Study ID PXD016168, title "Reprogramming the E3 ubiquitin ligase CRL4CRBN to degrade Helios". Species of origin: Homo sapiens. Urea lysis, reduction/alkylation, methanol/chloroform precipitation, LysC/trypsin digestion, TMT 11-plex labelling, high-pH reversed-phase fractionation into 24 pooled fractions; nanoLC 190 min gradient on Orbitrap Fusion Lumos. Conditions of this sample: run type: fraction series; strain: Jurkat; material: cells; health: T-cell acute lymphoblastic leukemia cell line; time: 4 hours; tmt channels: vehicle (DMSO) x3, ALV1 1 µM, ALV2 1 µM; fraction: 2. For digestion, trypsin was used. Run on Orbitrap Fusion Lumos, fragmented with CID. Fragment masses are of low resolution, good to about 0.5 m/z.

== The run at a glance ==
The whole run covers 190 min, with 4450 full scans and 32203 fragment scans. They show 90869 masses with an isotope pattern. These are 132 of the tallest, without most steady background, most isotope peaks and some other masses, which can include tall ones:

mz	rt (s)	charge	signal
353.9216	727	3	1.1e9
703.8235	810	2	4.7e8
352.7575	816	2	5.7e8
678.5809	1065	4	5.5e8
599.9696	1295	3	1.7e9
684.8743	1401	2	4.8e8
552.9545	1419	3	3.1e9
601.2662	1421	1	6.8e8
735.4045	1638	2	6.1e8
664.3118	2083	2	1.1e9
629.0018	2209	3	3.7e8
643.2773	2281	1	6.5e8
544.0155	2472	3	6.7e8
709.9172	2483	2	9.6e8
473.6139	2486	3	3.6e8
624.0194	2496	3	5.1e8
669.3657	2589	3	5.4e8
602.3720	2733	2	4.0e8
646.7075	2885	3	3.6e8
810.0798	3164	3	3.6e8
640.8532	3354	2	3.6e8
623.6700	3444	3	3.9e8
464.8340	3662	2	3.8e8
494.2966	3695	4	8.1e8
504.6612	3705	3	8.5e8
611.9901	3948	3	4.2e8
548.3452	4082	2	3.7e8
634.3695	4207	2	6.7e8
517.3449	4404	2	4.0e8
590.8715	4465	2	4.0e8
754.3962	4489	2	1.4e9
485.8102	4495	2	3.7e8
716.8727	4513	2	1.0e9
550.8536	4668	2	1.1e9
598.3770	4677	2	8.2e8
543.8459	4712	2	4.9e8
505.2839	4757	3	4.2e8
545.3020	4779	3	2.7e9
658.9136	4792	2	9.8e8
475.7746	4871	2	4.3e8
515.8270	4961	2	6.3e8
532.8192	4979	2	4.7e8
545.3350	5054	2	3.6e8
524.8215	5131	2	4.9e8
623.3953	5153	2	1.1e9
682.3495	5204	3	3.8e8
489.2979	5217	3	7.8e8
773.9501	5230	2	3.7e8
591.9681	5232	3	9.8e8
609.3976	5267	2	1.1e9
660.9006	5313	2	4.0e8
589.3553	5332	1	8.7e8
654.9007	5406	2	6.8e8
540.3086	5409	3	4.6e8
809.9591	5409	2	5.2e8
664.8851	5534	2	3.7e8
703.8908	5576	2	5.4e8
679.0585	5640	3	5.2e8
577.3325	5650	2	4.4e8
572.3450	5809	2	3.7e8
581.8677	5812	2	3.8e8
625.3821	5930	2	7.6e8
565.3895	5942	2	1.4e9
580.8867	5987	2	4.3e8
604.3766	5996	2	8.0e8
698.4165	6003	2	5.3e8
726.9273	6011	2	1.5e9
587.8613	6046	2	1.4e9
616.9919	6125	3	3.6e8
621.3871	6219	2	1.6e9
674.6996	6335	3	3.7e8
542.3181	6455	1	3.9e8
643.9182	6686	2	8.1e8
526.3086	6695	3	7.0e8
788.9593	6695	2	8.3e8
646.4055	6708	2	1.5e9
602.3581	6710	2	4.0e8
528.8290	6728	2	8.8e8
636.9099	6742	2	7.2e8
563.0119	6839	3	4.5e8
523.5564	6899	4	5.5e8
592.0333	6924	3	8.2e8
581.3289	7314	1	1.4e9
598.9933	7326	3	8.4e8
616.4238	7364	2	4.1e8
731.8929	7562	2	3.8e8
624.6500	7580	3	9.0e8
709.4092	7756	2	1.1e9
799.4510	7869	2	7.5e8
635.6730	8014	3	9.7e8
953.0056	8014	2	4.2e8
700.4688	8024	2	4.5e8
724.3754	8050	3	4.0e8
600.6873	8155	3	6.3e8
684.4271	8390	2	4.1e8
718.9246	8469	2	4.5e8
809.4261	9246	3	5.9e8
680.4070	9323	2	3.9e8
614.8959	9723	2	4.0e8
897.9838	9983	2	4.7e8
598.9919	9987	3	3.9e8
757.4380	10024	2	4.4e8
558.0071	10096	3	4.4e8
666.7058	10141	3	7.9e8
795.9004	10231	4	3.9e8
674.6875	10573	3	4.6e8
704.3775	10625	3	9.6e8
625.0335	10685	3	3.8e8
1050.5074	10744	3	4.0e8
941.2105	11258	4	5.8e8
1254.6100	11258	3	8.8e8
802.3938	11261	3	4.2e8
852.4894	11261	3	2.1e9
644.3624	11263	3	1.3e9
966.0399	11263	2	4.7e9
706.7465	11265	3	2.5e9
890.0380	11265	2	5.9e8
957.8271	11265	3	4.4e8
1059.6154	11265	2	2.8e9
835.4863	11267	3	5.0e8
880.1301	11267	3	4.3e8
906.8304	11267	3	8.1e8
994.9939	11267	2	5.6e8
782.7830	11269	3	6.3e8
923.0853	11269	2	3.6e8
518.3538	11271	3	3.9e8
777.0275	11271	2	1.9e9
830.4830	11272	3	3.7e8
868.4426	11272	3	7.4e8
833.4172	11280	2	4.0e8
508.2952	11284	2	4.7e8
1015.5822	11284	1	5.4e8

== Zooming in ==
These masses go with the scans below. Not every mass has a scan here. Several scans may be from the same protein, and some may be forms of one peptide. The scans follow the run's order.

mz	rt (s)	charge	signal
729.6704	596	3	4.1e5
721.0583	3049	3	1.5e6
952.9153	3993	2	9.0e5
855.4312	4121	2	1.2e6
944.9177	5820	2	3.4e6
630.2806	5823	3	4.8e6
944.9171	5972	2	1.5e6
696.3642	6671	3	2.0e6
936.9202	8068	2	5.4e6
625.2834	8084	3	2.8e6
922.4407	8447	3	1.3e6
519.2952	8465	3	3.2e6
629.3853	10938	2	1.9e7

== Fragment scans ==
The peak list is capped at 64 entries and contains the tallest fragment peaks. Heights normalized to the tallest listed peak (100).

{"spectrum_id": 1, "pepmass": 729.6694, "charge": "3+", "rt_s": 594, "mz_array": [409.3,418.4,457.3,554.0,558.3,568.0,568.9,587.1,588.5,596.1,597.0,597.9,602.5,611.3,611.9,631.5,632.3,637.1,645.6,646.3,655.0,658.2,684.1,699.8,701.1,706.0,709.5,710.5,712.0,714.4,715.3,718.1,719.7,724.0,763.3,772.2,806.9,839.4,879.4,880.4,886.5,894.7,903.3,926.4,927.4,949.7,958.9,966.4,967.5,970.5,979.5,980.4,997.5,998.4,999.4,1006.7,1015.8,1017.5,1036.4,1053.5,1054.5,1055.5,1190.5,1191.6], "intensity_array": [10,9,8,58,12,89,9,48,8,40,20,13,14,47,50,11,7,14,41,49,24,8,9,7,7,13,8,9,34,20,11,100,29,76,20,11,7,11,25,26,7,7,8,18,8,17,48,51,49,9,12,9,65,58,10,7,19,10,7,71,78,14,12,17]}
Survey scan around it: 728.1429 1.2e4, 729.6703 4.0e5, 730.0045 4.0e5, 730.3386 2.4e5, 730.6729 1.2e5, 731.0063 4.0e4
Ions assigned: {"568.0": "b9++", "724.0": "p-H2O+++", "1053.5": "y10", "997.5": "b8", "966.4": "y9", "958.9": "b17++", "611.3": "b10++", "596.1": "y11++", "879.4": "y8", "655.0": "b11++", "926.4": "b7", "602.5": "b10-H2O++", "558.3": "y5", "979.5": "b8-H2O", "1190.5": "y11", "772.2": "b13++", "631.5": "y12++", "839.4": "b6", "457.3": "y4", "927.4": "b7 isotope", "894.7": "b16++", "1036.4": "y10-NH3"}
Match: (+229.16)-TSSSSC(+57.02)SAHSSFSSTGQPR
Confidence: 99%
From: Rho guanine nucleotide exchange factor 6 (ARHGEF6, Q15052)

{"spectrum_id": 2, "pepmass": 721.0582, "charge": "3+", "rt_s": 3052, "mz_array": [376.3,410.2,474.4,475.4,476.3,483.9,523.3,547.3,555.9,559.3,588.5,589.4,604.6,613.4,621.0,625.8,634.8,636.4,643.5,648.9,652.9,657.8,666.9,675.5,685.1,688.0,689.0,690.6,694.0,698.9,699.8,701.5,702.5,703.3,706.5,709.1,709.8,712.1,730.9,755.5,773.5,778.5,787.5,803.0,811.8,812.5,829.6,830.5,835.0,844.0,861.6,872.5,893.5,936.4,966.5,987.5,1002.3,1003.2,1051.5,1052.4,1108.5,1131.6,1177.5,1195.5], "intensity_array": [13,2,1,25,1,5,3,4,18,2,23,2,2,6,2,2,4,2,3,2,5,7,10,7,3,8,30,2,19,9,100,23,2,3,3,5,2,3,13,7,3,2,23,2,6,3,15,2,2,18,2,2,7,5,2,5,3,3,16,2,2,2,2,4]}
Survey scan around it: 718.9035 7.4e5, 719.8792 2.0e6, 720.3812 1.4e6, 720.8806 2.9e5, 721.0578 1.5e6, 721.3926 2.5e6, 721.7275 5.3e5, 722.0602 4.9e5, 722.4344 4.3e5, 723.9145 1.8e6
Ions assigned: {"475.4": "y2", "701.5": "y4", "588.5": "y3", "787.5": "b12++", "844.0": "b13++", "555.9": "y8++", "1051.5": "b7", "829.6": "y5", "730.9": "b11++", "376.3": "y1", "666.9": "b10++", "893.5": "b14++", "657.8": "b10-H2O++", "613.4": "y9++", "483.9": "y6++", "936.4": "b6", "1195.5": "b9", "706.5": "b4", "702.5": "y4 isotope", "830.5": "y5 isotope", "1108.5": "b8", "1052.4": "b7 isotope", "559.3": "b3", "476.3": "y2 isotope"}
Match: (+229.16)-TVEM(+15.99)TEN(+0.98)GSHQLIVK(+229.16)
Confidence: 99%
From: Rho guanine nucleotide exchange factor 6 (ARHGEF6, Q15052)

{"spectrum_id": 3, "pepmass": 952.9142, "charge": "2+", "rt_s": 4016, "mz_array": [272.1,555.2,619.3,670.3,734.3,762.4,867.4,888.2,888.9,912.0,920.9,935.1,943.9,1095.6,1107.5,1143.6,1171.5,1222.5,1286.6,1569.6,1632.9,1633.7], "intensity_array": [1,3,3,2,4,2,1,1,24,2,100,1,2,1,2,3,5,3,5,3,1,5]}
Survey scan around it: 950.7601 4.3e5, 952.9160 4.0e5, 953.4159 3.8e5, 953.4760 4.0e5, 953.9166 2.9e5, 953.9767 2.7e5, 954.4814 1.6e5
Ions assigned: {"1286.6": "b8", "1633.7": "b11", "1171.5": "b7", "734.3": "y6", "619.3": "y5", "1143.6": "a7", "1095.6": "y9", "272.1": "y2"}
Match: (+229.16)-C(+57.02)C(+57.02)M(+15.99)LFVDDM(+15.99)AEPR
Confidence: 90%
From: Cell cycle and apoptosis regulator protein 2 (CCAR2, Q8N163)

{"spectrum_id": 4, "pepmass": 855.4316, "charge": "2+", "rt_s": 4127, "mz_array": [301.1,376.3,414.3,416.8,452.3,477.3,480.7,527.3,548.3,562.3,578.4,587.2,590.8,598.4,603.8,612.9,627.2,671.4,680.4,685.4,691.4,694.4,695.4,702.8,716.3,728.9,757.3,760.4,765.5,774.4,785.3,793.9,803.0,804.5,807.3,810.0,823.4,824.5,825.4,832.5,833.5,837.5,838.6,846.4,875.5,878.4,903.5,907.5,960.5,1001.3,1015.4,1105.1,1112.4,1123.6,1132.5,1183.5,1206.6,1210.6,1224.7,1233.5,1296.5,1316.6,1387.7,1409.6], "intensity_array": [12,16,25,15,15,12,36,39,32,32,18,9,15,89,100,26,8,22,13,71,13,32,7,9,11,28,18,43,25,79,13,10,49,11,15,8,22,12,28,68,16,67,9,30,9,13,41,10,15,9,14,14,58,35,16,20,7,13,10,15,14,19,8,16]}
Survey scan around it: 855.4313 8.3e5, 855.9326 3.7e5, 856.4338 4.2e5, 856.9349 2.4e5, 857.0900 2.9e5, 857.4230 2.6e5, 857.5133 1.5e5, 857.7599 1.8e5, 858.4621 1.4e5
Ions assigned: {"598.4": "b4", "774.4": "b12++", "832.5": "b6", "1112.4": "y10", "803.0": "b13++", "903.5": "b7", "527.3": "b3", "480.7": "b8++", "1123.6": "b9", "694.4": "b11++", "562.3": "b9++", "846.4": "p-H2O++", "612.9": "b10++", "414.3": "b2", "1183.5": "y11", "833.5": "b6 isotope", "1409.6": "y13", "960.5": "b8", "452.3": "b7++", "807.3": "y7", "1296.5": "y12", "1015.4": "y9", "878.4": "y8", "301.1": "b1", "804.5": "a6", "1224.7": "b10", "875.5": "a7", "587.2": "y5", "1387.7": "b11", "1206.6": "b10-H2O", "695.4": "b5"}
Match: (+229.16)-AIIAPHAGYTYC(+57.02)GS
Confidence: 99%
From: Protein MEMO1 (MEMO1, Q9Y316)

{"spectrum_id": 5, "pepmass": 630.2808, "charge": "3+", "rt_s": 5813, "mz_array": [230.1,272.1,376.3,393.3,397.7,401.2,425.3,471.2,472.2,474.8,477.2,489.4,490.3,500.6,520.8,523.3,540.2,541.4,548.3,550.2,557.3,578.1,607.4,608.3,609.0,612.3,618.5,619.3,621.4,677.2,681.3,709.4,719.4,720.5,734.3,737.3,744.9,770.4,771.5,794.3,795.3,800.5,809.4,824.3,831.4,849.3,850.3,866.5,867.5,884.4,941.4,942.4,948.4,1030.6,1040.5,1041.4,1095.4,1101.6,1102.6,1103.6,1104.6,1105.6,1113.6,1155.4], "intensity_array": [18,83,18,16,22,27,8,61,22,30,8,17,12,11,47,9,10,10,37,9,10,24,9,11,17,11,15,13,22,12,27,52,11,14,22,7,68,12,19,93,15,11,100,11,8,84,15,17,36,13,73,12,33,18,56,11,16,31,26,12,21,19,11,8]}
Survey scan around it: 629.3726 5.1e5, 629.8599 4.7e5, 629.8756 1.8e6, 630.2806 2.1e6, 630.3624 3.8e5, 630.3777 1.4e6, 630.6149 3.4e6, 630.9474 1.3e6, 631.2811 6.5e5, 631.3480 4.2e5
Against scan 3, this peptide measures about 15.99 Da lighter. Shared peaks include scan 3's y2, y6 and y9. Moved by the same mass: that scan's b7 to 1155.4.
Ions assigned: {"809.4": "b11++", "794.3": "b4", "849.3": "y7", "272.1": "y2", "941.4": "b5", "744.9": "b10++", "471.2": "b5++", "1040.5": "b6", "709.4": "b9++", "520.8": "b6++", "548.3": "y9++", "948.4": "y8", "474.8": "y8++", "401.2": "y3", "681.3": "b3", "734.3": "y6", "472.2": "y4", "1095.4": "y9", "795.3": "b4 isotope", "850.3": "y7 isotope", "942.4": "b5 isotope", "1041.4": "b6 isotope", "800.5": "b11-H2O++", "550.2": "b2", "831.4": "y7-H2O", "1155.4": "b7", "425.3": "y7++"}
Match: (+229.16)-C(+57.02)C(+57.02)MLFVDDM(+15.99)AEPR
Confidence: 99%
From: Cell cycle and apoptosis regulator protein 2 (CCAR2, Q8N163)

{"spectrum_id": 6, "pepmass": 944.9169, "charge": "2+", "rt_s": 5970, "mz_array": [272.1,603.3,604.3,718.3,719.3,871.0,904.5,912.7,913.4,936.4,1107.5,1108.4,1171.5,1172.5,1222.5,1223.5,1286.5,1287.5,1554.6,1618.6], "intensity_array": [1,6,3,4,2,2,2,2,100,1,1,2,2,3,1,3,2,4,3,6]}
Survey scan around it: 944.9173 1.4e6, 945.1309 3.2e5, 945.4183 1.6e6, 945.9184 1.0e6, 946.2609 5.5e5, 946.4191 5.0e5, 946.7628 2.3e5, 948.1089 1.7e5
Compared with scan 3, the neutral mass is about 15.99 Da lighter. The peaks in common include scan 3's b7, b8 and y2. Shifted by that mass: that scan's y5 to 603.3, y6 to 718.3.
Ions assigned: {"603.3": "y5", "718.3": "y6", "604.3": "y5 isotope", "719.3": "y6 isotope", "1171.5": "b7", "1286.5": "b8", "272.1": "y2"}
Match: (+229.16)-C(+57.02)C(+57.02)M(+15.99)LFVDDMAEPR
Confidence: 90%
From: Cell cycle and apoptosis regulator protein 2 (CCAR2, Q8N163)

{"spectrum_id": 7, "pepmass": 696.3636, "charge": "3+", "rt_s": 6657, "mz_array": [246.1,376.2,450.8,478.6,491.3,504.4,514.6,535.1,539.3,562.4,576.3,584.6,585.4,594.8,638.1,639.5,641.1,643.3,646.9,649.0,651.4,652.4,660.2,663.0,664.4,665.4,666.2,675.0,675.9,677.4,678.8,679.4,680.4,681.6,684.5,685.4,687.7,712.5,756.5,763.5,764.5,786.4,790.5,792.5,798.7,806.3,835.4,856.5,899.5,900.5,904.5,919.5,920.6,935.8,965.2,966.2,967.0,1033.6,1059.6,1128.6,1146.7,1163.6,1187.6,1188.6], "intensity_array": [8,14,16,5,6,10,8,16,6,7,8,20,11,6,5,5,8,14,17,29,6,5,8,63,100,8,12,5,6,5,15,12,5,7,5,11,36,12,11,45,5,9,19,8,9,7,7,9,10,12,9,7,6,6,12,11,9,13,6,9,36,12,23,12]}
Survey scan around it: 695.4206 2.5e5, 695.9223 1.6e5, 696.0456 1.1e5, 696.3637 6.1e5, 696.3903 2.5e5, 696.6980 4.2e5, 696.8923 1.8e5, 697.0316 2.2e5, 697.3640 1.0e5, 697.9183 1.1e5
Ions assigned: {"664.4": "y3", "663.0": "b9++", "763.5": "y4", "1187.6": "b8", "376.2": "y1", "900.5": "y5", "712.5": "b10++", "756.5": "y11++", "899.5": "b5", "504.4": "y2", "856.5": "b12++", "786.4": "b4", "514.6": "y7++", "792.5": "b11++", "576.3": "b2", "665.4": "y3 isotope", "651.4": "y9++", "1059.6": "b6", "764.5": "y4 isotope"}
Match: (+229.16)-C(+57.02)WPLLC(+57.02)GAHVC(+57.02)QK(+229.16)
Confidence: 99%
From: Carabin (TBC1D10C, Q8IV04)

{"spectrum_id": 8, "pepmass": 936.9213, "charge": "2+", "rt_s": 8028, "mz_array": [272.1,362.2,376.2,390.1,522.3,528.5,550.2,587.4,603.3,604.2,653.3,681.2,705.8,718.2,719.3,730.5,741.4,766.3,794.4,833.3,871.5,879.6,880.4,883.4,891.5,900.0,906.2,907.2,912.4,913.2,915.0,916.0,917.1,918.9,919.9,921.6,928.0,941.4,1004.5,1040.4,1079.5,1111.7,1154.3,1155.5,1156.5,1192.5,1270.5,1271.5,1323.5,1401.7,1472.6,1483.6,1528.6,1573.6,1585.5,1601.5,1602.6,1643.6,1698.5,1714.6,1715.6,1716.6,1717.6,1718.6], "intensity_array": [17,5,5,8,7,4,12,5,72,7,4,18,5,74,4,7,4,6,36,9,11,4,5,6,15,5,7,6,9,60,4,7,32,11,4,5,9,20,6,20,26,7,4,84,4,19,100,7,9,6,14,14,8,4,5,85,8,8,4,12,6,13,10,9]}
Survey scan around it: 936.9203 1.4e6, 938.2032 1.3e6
Relative to scan 6, the neutral mass is about 15.99 Da lighter. The peaks in common include scan 6's y2, y5 and y6. Moved by the same mass: that scan's b7 to 1155.5, b8 to 1270.5.
Ions assigned: {"1270.5": "b8", "1601.5": "b11", "1155.5": "b7", "718.2": "y6", "603.3": "y5", "794.4": "b4", "1079.5": "y9", "1040.4": "b6", "941.4": "b5", "1192.5": "y10", "681.2": "b3", "272.1": "y2", "1483.6": "y12", "1472.6": "b10", "550.2": "b2", "833.3": "y7", "1323.5": "y11", "928.0": "p-H2O++", "1602.6": "b11 isotope", "390.1": "b1", "1271.5": "b8 isotope", "604.2": "y5 isotope", "522.3": "a2", "766.3": "a4", "1401.7": "b9", "362.2": "a1", "1573.6": "a11", "719.3": "y6 isotope", "1156.5": "b7 isotope"}
Match: (+229.16)-C(+57.02)C(+57.02)MLFVDDMAEPR
Confidence: 99%
From: Cell cycle and apoptosis regulator protein 2 (CCAR2, Q8N163)

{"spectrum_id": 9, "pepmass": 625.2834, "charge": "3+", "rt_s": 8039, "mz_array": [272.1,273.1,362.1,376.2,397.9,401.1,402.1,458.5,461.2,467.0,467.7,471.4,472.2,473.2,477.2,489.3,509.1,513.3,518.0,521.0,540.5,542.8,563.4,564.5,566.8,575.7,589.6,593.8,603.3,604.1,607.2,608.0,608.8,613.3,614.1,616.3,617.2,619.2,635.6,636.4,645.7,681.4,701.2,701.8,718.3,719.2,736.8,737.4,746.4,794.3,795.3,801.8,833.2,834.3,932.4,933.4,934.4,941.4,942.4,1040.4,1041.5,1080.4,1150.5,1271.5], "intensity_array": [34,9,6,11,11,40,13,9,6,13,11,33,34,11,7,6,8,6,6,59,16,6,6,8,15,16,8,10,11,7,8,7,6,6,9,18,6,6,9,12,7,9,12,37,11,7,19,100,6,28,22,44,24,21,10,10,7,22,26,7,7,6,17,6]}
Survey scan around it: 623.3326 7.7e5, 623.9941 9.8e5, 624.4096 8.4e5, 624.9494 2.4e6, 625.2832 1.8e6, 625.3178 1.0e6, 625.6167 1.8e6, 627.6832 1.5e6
Ions assigned: {"521.0": "b6++", "801.8": "b11++", "401.1": "y3", "472.2": "y4", "272.1": "y2", "471.4": "b5++", "794.3": "b4", "833.2": "y7", "941.4": "b5", "736.8": "b10++", "540.5": "y9++", "467.0": "y8++", "402.1": "y3 isotope", "701.2": "b9++ or y6-NH3", "603.3": "y5", "718.3": "y6", "473.2": "y4 isotope", "932.4": "y8", "635.6": "b8++", "681.4": "b3", "1040.4": "b6", "719.2": "y6 isotope", "362.1": "a1", "619.2": "p-H2O+++"}
Match: (+229.16)-C(+57.02)C(+57.02)MLFVDDMAEPR picked at isotope +1
Confidence: 99%
From: Cell cycle and apoptosis regulator protein 2 (CCAR2, Q8N163)

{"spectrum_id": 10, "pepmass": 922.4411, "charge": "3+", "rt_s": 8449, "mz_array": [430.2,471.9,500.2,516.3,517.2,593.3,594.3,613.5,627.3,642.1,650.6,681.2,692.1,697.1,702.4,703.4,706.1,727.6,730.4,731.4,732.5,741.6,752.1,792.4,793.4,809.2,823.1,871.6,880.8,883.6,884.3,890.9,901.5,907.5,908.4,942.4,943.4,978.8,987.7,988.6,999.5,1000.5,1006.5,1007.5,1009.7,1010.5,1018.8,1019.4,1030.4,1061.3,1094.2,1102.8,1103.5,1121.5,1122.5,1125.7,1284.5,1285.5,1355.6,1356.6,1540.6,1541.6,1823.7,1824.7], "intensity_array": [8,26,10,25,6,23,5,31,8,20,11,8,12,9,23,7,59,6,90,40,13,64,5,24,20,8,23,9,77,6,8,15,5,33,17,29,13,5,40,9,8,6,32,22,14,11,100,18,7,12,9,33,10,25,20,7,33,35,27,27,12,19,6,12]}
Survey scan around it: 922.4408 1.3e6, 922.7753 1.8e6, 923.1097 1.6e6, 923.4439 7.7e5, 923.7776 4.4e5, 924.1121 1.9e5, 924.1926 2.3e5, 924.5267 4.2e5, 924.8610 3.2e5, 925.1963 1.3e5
Ions assigned: {"1018.8": "y18++", "730.4": "b4", "880.8": "b14++", "741.6": "b12++", "706.1": "b11++", "731.4": "b4 isotope", "987.7": "b16++", "907.5": "y7", "1284.5": "y10", "1006.5": "y8", "613.5": "b9++", "942.4": "b6", "1356.6": "y11 isotope", "1355.6": "y11", "471.9": "b6++", "516.3": "y4", "1121.5": "y9", "792.4": "y6", "593.3": "b3", "702.4": "a4", "823.1": "b13++", "1007.5": "y8 isotope", "1122.5": "y9 isotope", "642.1": "b10++", "908.4": "y7 isotope", "943.4": "b6 isotope", "1540.6": "y13", "1061.3": "b17++", "500.2": "b7++", "1103.5": "y9-H2O", "871.6": "b14-H2O++", "697.1": "b11-H2O++", "884.3": "y15++", "999.5": "b7", "627.3": "y5-H2O", "430.2": "b2", "1125.7": "b18++", "1823.7": "y16", "1000.5": "b7 isotope", "517.2": "y4 isotope", "594.3": "b3 isotope"}
Match: (+229.16)-VTYHPDGPEGQAYDVDFT(+27.99)PPFR
Confidence: 90%
From: Lysine--tRNA ligase (KARS1, Q15046)

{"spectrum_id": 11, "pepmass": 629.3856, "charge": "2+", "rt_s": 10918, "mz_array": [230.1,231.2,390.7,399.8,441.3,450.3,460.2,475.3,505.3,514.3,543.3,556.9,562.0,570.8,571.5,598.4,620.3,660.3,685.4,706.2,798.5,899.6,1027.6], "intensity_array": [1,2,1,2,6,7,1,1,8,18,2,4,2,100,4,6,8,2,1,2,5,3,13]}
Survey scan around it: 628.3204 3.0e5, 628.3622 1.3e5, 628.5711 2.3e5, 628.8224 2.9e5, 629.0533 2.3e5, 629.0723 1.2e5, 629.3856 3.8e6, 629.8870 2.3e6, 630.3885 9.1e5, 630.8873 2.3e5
Ions assigned: {"1027.6": "b8", "620.3": "p-H2O++", "598.4": "b4", "798.5": "b6", "899.6": "b7", "660.3": "y6", "231.2": "y2", "460.2": "y4", "685.4": "b5"}
Match: (+229.16)-GPTISLTQIV
Confidence: 99%
From: V-type proton ATPase subunit S1 (ATP6AP1, Q15904)

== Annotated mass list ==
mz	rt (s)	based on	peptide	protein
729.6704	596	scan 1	(+229.16)-TSSSSC(+57.02)SAHSSFSSTGQPR	ARHGEF6
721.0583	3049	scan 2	(+229.16)-TVEM(+15.99)TEN(+0.98)GSHQLIVK(+229.16)	ARHGEF6
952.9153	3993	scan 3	(+229.16)-C(+57.02)C(+57.02)M(+15.99)LFVDDM(+15.99)AEPR	CCAR2
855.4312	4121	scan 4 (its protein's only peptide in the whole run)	(+229.16)-AIIAPHAGYTYC(+57.02)GS	MEMO1 (rests on one peptide)
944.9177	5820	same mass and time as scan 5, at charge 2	(+229.16)-C(+57.02)C(+57.02)MLFVDDM(+15.99)AEPR	CCAR2
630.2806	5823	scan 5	(+229.16)-C(+57.02)C(+57.02)MLFVDDM(+15.99)AEPR	CCAR2
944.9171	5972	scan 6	(+229.16)-C(+57.02)C(+57.02)M(+15.99)LFVDDMAEPR	CCAR2
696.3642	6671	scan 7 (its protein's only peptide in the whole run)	(+229.16)-C(+57.02)WPLLC(+57.02)GAHVC(+57.02)QK(+229.16)	TBC1D10C (rests on one peptide)
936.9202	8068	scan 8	(+229.16)-C(+57.02)C(+57.02)MLFVDDMAEPR	CCAR2
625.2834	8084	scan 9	(+229.16)-C(+57.02)C(+57.02)MLFVDDMAEPR picked at isotope +1	CCAR2
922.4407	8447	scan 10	(+229.16)-VTYHPDGPEGQAYDVDFT(+27.99)PPFR	KARS1
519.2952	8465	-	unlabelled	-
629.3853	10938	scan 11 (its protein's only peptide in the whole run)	(+229.16)-GPTISLTQIV	ATP6AP1 (rests on one peptide)

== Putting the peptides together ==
- Scans 1 and 2: 2 peptides of Rho guanine nucleotide exchange factor 6 (ARHGEF6, Q15052). These scans cover residues 152-166 and 559-577 of its 776 residues.